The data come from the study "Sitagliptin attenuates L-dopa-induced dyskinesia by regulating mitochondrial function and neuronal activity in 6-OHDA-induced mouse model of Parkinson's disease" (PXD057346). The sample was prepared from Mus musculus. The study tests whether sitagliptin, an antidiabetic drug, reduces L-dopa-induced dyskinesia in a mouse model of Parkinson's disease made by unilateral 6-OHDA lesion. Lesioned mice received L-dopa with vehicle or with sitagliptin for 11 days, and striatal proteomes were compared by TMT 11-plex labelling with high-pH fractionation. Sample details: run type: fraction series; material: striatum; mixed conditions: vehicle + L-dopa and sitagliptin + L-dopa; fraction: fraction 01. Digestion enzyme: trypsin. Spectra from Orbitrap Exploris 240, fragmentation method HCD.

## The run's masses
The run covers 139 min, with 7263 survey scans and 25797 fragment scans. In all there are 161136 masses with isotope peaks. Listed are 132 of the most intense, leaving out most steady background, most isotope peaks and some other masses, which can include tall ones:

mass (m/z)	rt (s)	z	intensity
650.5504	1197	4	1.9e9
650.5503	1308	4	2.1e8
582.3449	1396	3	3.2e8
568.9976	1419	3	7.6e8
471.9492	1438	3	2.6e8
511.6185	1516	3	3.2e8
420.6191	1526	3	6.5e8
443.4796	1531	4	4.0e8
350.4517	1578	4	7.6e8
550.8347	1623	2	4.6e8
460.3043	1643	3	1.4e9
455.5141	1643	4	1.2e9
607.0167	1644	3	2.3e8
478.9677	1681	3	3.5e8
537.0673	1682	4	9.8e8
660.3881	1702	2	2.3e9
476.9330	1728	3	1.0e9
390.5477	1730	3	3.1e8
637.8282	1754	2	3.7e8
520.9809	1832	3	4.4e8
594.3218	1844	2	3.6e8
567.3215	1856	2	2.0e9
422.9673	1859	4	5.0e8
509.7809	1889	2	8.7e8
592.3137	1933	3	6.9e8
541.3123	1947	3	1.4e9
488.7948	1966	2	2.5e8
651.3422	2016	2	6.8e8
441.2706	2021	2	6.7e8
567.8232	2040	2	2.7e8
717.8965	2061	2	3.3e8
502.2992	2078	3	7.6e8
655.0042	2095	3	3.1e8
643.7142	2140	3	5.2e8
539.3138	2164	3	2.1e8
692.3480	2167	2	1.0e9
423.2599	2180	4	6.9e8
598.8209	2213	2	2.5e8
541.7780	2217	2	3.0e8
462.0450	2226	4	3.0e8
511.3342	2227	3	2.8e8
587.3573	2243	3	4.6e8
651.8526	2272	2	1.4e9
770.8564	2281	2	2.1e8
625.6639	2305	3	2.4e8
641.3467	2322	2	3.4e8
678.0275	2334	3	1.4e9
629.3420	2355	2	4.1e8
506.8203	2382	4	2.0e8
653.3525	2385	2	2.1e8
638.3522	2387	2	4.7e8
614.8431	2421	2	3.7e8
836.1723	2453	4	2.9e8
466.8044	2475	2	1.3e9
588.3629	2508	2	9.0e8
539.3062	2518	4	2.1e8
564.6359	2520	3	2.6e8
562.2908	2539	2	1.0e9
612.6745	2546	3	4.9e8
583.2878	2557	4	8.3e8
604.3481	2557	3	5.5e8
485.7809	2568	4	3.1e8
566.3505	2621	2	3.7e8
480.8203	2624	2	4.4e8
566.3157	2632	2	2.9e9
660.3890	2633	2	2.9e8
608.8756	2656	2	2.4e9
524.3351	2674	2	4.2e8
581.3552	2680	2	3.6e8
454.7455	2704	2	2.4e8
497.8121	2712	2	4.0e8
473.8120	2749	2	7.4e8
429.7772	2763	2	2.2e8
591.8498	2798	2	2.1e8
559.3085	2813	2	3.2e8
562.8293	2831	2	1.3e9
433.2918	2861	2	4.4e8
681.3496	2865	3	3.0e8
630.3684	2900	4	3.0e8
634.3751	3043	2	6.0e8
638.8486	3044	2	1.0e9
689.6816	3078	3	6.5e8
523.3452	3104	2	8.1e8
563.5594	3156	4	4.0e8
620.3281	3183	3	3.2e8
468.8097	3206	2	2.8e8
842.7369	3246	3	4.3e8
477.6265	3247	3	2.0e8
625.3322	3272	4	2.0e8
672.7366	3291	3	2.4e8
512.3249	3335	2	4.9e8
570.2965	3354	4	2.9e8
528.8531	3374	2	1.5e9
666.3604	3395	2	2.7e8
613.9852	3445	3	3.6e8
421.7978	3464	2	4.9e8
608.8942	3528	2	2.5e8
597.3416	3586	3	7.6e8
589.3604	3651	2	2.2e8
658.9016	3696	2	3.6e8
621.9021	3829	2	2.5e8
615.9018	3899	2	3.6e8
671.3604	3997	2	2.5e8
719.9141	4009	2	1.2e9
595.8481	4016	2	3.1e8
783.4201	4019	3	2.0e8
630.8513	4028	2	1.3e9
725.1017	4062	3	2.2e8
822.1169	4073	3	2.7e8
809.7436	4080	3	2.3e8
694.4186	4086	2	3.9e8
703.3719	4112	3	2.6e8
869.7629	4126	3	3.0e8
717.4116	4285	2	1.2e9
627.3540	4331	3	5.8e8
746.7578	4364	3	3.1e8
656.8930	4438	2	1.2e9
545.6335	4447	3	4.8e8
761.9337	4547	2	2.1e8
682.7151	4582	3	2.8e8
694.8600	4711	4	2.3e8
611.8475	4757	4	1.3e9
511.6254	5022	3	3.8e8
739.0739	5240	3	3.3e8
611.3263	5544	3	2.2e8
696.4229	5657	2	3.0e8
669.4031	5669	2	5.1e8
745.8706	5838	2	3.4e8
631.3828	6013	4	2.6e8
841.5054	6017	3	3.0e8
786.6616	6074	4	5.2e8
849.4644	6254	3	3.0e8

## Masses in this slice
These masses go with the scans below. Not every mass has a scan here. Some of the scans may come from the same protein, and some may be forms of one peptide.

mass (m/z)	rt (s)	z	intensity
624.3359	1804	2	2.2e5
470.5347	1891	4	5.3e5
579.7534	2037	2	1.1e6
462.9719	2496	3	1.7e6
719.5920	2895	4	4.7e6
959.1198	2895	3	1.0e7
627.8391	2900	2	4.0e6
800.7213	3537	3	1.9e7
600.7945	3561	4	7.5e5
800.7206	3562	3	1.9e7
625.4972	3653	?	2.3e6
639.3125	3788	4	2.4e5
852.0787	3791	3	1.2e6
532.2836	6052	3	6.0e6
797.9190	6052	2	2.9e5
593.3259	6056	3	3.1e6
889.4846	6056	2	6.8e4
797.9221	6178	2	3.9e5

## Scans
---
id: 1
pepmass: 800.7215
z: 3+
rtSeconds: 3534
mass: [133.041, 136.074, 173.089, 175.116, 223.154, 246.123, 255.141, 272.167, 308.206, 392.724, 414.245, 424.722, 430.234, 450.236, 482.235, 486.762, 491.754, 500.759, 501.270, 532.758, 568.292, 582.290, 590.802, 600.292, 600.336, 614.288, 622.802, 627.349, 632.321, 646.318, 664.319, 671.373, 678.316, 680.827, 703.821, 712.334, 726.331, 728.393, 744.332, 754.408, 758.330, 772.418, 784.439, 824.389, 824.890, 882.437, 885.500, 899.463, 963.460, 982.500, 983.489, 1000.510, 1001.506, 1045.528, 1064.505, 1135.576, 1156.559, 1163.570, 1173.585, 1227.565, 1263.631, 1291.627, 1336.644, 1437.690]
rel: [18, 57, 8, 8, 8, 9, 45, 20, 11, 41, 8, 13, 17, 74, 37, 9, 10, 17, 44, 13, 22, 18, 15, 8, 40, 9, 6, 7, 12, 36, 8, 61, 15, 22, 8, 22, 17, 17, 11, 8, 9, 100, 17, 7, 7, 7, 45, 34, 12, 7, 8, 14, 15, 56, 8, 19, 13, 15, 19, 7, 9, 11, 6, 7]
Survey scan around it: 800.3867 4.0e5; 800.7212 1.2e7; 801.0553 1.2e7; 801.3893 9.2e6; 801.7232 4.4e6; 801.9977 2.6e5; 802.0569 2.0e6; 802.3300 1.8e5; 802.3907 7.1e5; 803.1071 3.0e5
Sequences that fit:
1. (+229.16)-RSM(+15.99)IDDTYQC(+57.02)LTAVAGTPR | very high
Peak identities: 175.116 y1 | 272.167 y2 | 430.234 y4 | 501.270 y5 | 600.336 y6 | 671.373 y7 | 772.418 y8 | 885.500 y9 | 1045.528 y10 | 1173.585 y11 | 1336.644 y12 | 1437.690 y13 | 424.722 b5++ | 963.460 b6 | 482.235 b6++ | 1064.505 b7 | 532.758 b7++ | 1227.565 b8 | 614.288 b8++ | 678.316 b9++ | 758.330 b10++ | 255.141 y2-NH3 | 754.408 y8-H2O | 1156.559 y11-NH3 | 784.439 b5-CH4SO | 899.463 b6-CH4SO | 1000.510 b7-CH4SO | 1163.570 b8-CH4SO | 1291.627 b9-CH4SO | 173.089 TA internal | 133.041 imm(C(cam)) | 136.074 imm(Y) | 1001.506 b7-CH4SO isotope

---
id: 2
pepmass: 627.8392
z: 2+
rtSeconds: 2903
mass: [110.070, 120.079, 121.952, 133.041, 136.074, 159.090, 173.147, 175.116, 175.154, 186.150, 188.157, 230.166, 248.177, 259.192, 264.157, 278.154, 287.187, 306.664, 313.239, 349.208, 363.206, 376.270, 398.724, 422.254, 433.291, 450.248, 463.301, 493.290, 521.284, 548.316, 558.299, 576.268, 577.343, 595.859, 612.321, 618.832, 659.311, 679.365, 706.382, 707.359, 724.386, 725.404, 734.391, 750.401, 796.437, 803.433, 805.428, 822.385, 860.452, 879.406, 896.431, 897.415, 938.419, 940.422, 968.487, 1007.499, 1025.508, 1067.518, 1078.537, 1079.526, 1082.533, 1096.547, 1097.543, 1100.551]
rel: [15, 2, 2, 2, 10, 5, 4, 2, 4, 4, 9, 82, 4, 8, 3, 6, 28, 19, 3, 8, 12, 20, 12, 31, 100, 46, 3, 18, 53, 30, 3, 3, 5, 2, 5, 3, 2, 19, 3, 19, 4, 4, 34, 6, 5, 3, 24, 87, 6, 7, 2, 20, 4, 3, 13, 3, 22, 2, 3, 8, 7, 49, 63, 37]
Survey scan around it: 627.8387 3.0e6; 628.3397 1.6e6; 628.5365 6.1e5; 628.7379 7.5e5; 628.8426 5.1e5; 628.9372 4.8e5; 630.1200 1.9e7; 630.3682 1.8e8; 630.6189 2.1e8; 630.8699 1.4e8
Sequences that fit:
1. (+229.16)-GYAWDGK(+229.16) | very high
Peak identities: 376.270 y1 | 433.291 y2 | 548.316 y3 | 734.391 y4 | 805.428 y5 | 968.487 y6 | 287.187 b1 | 450.248 b2 | 521.284 b3 | 707.359 b4 | 822.385 b5 | 879.406 b6 | 259.192 a1 | 422.254 a2 | 493.290 a3 | 679.365 a4 | 618.832 precursor-H2O++ | 136.074 imm(Y) | 159.090 imm(W) | 230.166 cleaved tag

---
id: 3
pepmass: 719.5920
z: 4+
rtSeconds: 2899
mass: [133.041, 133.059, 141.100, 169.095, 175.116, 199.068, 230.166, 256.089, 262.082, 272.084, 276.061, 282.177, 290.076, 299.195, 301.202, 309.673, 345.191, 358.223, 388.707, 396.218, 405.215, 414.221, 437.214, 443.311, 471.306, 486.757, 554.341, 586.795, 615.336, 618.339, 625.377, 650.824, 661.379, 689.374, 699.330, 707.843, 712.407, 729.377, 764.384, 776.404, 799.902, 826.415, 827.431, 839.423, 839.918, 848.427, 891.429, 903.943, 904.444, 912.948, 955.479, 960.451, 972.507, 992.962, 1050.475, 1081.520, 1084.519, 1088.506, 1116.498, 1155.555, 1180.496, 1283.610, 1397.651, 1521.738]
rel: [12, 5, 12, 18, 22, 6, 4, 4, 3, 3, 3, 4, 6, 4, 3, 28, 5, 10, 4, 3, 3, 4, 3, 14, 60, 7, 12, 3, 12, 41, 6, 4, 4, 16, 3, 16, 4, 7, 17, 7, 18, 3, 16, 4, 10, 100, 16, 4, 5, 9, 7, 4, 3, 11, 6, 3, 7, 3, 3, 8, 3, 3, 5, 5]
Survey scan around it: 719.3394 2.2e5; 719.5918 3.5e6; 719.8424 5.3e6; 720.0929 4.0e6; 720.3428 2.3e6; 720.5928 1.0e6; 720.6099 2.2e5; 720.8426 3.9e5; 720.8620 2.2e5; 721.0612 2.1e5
Sequences that fit:
1. (+229.16)-AGIM(+15.99)ASDC(+57.02)EPALNQAESRNPTLER | very high
Peak identities: 175.116 y1 | 615.336 y5 | 729.377 y6 | 972.507 y8 | 486.757 y8++ | 586.795 y10++ | 650.824 y11++ | 707.843 y12++ | 764.384 y13++ | 799.902 y14++ | 848.427 y15++ | 912.948 y16++ | 992.962 y17++ | 1050.475 y18++ | 301.202 b1 | 358.223 b2 | 471.306 b3 | 618.339 b4 | 689.374 b5 | 776.404 b6 | 891.429 b7 | 1180.496 b9 | 955.479 y8-NH3 | 1084.519 y9-NH3 | 1155.555 y10-NH3 | 1283.610 y11-NH3 | 1397.651 y12-NH3 | 699.330 y12-NH3++ | 839.423 y15-H2O++ | 839.918 y15-NH3++ | 903.943 y16-H2O++ | 554.341 b4-CH4SO | 625.377 b5-CH4SO | 712.407 b6-CH4SO | 827.431 b7-CH4SO | 1116.498 b9-CH4SO | 443.311 a3 | 661.379 a5 | 141.100 PA-CO internal | 169.095 PA internal | 262.082 C(+57.02)E-CO internal | 276.061 DC(+57.02) internal | 282.177 PAL internal | 290.076 C(+57.02)E internal | 396.218 PALN internal | 133.041 imm(C(cam)) | 230.166 cleaved tag | 904.444 y16-H2O++ isotope

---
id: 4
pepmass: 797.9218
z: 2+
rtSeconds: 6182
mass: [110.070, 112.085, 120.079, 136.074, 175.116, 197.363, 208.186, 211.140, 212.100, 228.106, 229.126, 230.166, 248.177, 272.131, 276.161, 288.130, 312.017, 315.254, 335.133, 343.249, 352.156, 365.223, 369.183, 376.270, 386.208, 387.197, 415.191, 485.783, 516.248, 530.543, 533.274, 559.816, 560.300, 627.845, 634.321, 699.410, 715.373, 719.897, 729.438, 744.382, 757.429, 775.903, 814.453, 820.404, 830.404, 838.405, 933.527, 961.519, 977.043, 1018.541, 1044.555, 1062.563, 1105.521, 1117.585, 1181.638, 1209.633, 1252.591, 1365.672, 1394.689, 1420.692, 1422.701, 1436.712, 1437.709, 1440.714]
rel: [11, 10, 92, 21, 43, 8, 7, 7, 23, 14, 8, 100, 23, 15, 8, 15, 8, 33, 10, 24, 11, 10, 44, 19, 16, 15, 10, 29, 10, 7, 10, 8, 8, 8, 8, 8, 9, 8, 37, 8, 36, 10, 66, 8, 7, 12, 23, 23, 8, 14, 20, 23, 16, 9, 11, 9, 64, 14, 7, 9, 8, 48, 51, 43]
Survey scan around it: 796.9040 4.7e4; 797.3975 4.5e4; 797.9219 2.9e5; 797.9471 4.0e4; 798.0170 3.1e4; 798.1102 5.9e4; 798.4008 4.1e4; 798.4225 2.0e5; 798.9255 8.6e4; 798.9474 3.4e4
Sequences that fit:
1. (+229.16)-IFD(-18.01)AVGFTFPNR | high
Peak identities: 175.116 y1 | 386.208 y3 | 533.274 y4 | 634.321 y5 | 838.405 y7 | 1105.521 y10 | 1252.591 y11 | 343.249 b1 | 757.429 b5 | 814.453 b6 | 961.519 b7 | 1062.563 b8 | 1209.633 b9 | 272.131 y2-NH3 | 369.183 y3-NH3 | 516.248 y4-NH3 | 820.404 y7-H2O | 1044.555 b8-H2O | 315.254 a1 | 729.438 a5 | 933.527 a7 | 1181.638 a9 | 212.100 PN internal | 415.191 FD(-18.01)AV internal | 112.085 imm(R-NH3) | 120.079 imm(F) | 230.166 cleaved tag

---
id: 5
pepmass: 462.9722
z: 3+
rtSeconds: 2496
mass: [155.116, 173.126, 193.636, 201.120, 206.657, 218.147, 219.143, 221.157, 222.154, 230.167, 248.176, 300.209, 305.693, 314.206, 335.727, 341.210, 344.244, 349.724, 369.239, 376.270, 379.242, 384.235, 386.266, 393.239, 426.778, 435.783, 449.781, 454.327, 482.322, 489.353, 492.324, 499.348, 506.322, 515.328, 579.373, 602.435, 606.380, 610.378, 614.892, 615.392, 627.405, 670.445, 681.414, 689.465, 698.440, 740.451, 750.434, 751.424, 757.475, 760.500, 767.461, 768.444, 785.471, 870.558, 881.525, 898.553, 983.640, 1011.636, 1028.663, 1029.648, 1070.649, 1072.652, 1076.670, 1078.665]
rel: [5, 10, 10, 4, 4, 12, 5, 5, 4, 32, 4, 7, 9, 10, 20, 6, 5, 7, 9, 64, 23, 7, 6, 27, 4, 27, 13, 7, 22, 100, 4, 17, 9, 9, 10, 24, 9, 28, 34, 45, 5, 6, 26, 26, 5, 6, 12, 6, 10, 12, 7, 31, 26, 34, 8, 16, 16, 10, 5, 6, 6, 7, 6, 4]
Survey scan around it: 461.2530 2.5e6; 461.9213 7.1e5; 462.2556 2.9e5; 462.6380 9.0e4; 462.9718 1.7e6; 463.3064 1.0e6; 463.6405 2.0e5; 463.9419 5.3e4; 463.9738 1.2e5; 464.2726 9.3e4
Sequences that fit:
1. (+229.16)-RIQASILK(+229.16) | very high
Peak identities: 376.270 y1 | 489.353 y2 | 602.435 y3 | 689.465 y4 | 760.500 y5 | 386.266 b1 | 193.636 b1++ | 499.348 b2 | 627.405 b3 | 314.206 b3++ | 698.440 b4 | 349.724 b4++ | 785.471 b5 | 393.239 b5++ | 898.553 b6 | 449.781 b6++ | 1011.636 b7 | 506.322 b7++ | 482.322 b2-NH3 | 610.378 b3-NH3 | 305.693 b3-NH3++ | 681.414 b4-NH3 | 341.210 b4-NH3++ | 767.461 b5-H2O | 768.444 b5-NH3 | 384.235 b5-H2O++ | 881.525 b6-NH3 | 670.445 a4 | 757.475 a5 | 870.558 a6 | 983.640 a7 | 173.126 SI-CO internal | 201.120 SI internal | 230.167 cleaved tag

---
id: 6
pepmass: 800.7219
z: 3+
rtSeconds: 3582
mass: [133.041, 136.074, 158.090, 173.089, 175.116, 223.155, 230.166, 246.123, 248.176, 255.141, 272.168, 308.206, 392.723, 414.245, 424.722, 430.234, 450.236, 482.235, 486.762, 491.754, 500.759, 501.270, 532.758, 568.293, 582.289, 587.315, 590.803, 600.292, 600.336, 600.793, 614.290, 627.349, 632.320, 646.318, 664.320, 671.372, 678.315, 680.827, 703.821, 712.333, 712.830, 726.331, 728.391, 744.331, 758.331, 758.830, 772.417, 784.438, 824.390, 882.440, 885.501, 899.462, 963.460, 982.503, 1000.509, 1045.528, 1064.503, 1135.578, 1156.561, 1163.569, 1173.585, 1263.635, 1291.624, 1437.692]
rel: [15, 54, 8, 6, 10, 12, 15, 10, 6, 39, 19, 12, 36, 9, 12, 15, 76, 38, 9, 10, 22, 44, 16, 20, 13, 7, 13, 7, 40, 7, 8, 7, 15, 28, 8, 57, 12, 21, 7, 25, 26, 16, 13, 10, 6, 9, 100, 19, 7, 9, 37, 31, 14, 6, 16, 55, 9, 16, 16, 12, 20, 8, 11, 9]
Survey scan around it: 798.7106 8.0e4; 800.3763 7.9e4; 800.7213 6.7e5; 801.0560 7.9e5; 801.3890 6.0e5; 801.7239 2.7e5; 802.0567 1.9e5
Same precursor as scan 1. Recurring here: scan 1's y5, y6, y7, y8, y9, y10, y11 and y13.
Sequences that fit:
1. (+229.16)-RSM(+15.99)IDDTYQC(+57.02)LTAVAGTPR | very high
Peak identities: 175.116 y1 | 272.168 y2 | 430.234 y4 | 501.270 y5 | 600.336 y6 | 671.372 y7 | 772.417 y8 | 885.501 y9 | 1045.528 y10 | 1173.585 y11 | 1437.692 y13 | 424.722 b5++ | 963.460 b6 | 482.235 b6++ | 1064.503 b7 | 532.758 b7++ | 614.290 b8++ | 678.315 b9++ | 758.331 b10++ | 158.090 y1-NH3 | 255.141 y2-NH3 | 1156.561 y11-NH3 | 784.438 b5-CH4SO | 899.462 b6-CH4SO | 1000.509 b7-CH4SO | 1163.569 b8-CH4SO | 1291.624 b9-CH4SO | 173.089 TA internal | 133.041 imm(C(cam)) | 136.074 imm(Y) | 230.166 cleaved tag | 758.830 b10++ isotope

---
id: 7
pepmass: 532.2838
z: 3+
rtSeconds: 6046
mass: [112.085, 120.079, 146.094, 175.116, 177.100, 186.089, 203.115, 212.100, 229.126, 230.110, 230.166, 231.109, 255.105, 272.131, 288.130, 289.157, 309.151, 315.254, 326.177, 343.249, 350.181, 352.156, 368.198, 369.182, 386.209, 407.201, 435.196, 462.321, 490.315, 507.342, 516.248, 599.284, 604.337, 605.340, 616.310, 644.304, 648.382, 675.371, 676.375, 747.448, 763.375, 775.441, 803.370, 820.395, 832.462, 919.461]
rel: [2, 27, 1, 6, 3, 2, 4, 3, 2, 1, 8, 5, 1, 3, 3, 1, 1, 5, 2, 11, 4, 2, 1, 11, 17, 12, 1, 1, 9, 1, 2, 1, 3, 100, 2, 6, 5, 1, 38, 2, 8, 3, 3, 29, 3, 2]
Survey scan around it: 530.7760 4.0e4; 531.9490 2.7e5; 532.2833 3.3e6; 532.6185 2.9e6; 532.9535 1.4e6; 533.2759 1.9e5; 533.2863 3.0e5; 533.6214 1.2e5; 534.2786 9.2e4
The same neutral mass as scan 4, at another charge, but 2 min earlier. A modification may sit on another residue here, which would move the fragments between the two sites. The peaks in common include scan 4's b1, y1 and y3.
Sequences that fit:
1. (+229.16)-IFDAVGFT(-18.01)FPNR | high
Peak identities: 175.116 y1 | 289.157 y2 | 386.209 y3 | 616.310 y5 | 763.375 y6 | 820.395 y7 | 919.461 y8 | 343.249 b1 | 490.315 b2 | 605.340 b3 | 676.375 b4 | 775.441 b5 | 832.462 b6 | 272.131 y2-NH3 | 368.198 y3-H2O | 369.182 y3-NH3 | 516.248 y4-NH3 | 599.284 y5-NH3 | 803.370 y7-NH3 | 315.254 a1 | 462.321 a2 | 648.382 a4 | 747.448 a5 | 203.115 FT(-18.01)-CO internal | 212.100 PN internal | 231.109 FT(-18.01) internal | 288.130 GFT(-18.01) internal | 435.196 GFT(-18.01)F internal | 112.085 imm(R-NH3) | 120.079 imm(F) | 230.166 cleaved tag

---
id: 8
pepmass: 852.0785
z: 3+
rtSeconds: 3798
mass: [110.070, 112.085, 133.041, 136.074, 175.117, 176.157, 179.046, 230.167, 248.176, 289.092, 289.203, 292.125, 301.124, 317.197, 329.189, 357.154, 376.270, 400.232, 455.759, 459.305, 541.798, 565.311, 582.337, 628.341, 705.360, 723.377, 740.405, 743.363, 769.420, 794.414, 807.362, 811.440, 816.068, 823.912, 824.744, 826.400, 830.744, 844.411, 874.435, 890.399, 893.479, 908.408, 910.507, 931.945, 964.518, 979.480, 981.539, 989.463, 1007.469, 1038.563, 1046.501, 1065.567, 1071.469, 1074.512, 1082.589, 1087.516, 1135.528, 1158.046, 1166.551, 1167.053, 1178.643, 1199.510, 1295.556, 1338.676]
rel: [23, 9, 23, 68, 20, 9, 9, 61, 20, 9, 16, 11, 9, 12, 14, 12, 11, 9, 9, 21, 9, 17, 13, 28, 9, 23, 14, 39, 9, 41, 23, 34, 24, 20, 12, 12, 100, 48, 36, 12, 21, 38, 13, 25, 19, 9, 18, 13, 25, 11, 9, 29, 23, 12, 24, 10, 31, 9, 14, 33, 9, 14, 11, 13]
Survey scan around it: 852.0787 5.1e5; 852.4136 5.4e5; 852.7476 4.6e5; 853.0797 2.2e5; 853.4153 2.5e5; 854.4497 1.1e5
Sequences that fit:
1. (+229.16)-SM(+15.99)IDDTYQC(+57.02)LTAVAGTPRGPR | very high
Peak identities: 175.117 y1 | 329.189 y3 | 582.337 y5 | 740.405 y7 | 811.440 y8 | 910.507 y9 | 455.759 y9++ | 981.539 y10 | 1082.589 y11 | 541.798 y11++ | 823.912 y15++ | 874.435 y16++ | 931.945 y17++ | 989.463 y18++ | 317.197 b1 | 807.362 b5 | 908.408 b6 | 1071.469 b7 | 565.311 y5-NH3 | 723.377 y7-NH3 | 794.414 y8-NH3 | 893.479 y9-NH3 | 964.518 y10-NH3 | 1065.567 y11-NH3 | 1178.643 y12-NH3 | 1338.676 y13-NH3 | 400.232 b2-CH4SO | 628.341 b4-CH4SO | 743.363 b5-CH4SO | 844.411 b6-CH4SO | 890.399 b6-H2O | 1007.469 b7-CH4SO | 1135.528 b8-CH4SO | 1295.556 b9-CH4SO | 289.203 a1 | 830.744 precursor-CH4SO+++ | 289.092 QC(+57.02) internal | 292.125 YQ internal | 112.085 imm(R-NH3) | 133.041 imm(C(cam)) | 136.074 imm(Y) | 230.167 cleaved tag

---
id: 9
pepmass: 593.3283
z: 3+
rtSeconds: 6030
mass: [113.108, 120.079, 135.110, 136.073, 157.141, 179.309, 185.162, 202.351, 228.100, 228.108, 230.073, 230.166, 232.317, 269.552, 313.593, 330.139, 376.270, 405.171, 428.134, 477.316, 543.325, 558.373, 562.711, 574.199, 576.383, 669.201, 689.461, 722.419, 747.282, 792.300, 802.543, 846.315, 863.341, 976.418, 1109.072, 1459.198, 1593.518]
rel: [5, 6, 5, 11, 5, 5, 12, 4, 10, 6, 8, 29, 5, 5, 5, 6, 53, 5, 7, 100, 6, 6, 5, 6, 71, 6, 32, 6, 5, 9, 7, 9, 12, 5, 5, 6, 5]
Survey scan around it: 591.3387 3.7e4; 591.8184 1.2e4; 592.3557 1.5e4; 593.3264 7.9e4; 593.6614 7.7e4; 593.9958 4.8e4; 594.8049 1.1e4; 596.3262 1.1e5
Sequences that fit:
1. NDSEQFAALLLVTK(+229.16) | very high
Peak identities: 376.270 y1 | 477.316 y2 | 576.383 y3 | 689.461 y4 | 802.543 y5 | 230.073 b2 | 574.199 b5 | 792.300 b7 | 863.341 b8 | 976.418 b9 | 558.373 y3-H2O | 428.134 b4-H2O | 846.315 b8-NH3 | 405.171 EQF internal | 120.079 imm(F) | 230.166 cleaved tag

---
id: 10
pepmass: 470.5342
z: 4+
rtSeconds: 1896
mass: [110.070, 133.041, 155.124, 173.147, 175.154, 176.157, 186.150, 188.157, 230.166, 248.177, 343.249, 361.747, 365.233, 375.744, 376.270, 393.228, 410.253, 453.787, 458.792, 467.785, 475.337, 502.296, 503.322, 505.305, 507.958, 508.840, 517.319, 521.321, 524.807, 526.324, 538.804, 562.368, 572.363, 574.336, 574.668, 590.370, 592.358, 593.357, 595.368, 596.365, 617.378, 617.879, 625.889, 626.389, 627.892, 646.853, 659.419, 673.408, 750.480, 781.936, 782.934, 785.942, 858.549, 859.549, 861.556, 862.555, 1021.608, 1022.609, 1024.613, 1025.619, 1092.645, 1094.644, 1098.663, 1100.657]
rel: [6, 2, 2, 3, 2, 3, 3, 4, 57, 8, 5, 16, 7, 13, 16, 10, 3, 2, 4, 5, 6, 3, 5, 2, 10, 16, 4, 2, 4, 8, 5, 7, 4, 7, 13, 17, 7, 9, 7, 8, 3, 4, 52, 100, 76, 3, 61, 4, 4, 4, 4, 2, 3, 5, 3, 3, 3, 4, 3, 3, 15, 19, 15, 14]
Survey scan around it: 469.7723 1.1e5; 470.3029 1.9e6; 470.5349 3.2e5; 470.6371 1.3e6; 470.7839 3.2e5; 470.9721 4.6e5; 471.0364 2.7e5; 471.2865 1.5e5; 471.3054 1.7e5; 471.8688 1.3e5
Sequences that fit:
1. (+229.16)-K(+229.16)LSEC(+57.02)ITGRK(+229.16) | very low
Peak identities: 376.270 y1 | 646.853 y9++ | 458.792 b4++ | 538.804 b5++ | 572.363 y3-NH3 | 673.408 y4-NH3

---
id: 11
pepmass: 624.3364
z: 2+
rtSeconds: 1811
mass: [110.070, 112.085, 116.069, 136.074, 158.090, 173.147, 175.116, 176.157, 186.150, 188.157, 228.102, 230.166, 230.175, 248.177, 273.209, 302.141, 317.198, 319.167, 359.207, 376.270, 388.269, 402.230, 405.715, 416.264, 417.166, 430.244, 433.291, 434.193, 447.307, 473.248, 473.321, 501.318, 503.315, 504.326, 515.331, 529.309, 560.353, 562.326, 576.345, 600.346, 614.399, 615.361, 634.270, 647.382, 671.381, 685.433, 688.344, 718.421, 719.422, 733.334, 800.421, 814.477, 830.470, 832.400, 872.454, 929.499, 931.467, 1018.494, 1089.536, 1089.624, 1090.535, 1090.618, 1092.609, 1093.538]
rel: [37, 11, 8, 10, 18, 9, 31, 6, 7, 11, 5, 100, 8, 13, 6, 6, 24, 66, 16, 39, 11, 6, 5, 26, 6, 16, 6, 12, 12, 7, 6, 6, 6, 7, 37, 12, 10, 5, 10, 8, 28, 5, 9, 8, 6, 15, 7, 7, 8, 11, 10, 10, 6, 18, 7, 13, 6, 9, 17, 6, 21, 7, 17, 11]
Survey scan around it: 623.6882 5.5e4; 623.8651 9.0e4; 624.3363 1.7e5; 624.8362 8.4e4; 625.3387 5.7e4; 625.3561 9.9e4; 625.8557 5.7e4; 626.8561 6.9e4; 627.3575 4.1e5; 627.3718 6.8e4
Sequences that fit:
1. (+229.16)-SVVVAEDGSR | very high
Peak identities: 175.116 y1 | 319.167 y3 | 434.193 y4 | 634.270 y6 | 733.334 y7 | 832.400 y8 | 931.467 y9 | 317.198 b1 | 416.264 b2 | 515.331 b3 | 614.399 b4 | 685.433 b5 | 814.477 b6 | 929.499 b7 | 158.090 y1-NH3 | 302.141 y3-NH3 | 417.166 y4-NH3 | 388.269 a2 | 112.085 imm(R-NH3) | 230.166 cleaved tag

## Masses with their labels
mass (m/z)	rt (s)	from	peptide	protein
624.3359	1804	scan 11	(+229.16)-SVVVAEDGSR	Gabra1 (or a close relative)
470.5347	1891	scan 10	(+229.16)-K(+229.16)LSEC(+57.02)ITGRK(+229.16) (only a guess)	Usp45, if the peptide is right
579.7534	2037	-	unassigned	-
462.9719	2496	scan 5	(+229.16)-RIQASILK(+229.16)	Usp45
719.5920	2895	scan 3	(+229.16)-AGIM(+15.99)ASDC(+57.02)EPALNQAESRNPTLER	Ncdn
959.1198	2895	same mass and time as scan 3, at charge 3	(+229.16)-AGIM(+15.99)ASDC(+57.02)EPALNQAESRNPTLER	Ncdn
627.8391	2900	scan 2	(+229.16)-GYAWDGK(+229.16)	Gabra1
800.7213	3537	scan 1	(+229.16)-RSM(+15.99)IDDTYQC(+57.02)LTAVAGTPR	Ncdn
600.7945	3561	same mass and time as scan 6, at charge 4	(+229.16)-RSM(+15.99)IDDTYQC(+57.02)LTAVAGTPR	Ncdn
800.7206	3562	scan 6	(+229.16)-RSM(+15.99)IDDTYQC(+57.02)LTAVAGTPR	Ncdn
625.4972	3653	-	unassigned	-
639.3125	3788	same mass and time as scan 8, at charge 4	(+229.16)-SM(+15.99)IDDTYQC(+57.02)LTAVAGTPRGPR	Ncdn
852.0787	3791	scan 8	(+229.16)-SM(+15.99)IDDTYQC(+57.02)LTAVAGTPRGPR	Ncdn
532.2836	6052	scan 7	(+229.16)-IFDAVGFT(-18.01)FPNR	Ncdn
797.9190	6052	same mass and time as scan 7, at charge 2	(+229.16)-IFDAVGFT(-18.01)FPNR	Ncdn
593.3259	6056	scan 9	NDSEQFAALLLVTK(+229.16)	Ncdn
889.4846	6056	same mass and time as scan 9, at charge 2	NDSEQFAALLLVTK(+229.16)	Ncdn
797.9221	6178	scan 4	(+229.16)-IFD(-18.01)AVGFTFPNR	Ncdn

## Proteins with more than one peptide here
- Scans 1, 3, 4, 6, 7, 8 and 9: 5 peptides of Neurochondrin (Ncdn, Q9Z0E0). These scans cover residues 15-38, 48-61, 76-87 and 149-170 of its 729 residues.
- Scans 2 and 11: 2 peptides of Gamma-aminobutyric acid receptor subunit alpha-1 (Gabra1, P62812). These scans cover residues 204-213 and 340-346 of its 455 residues. 1 of the peptides could also come from a close relative.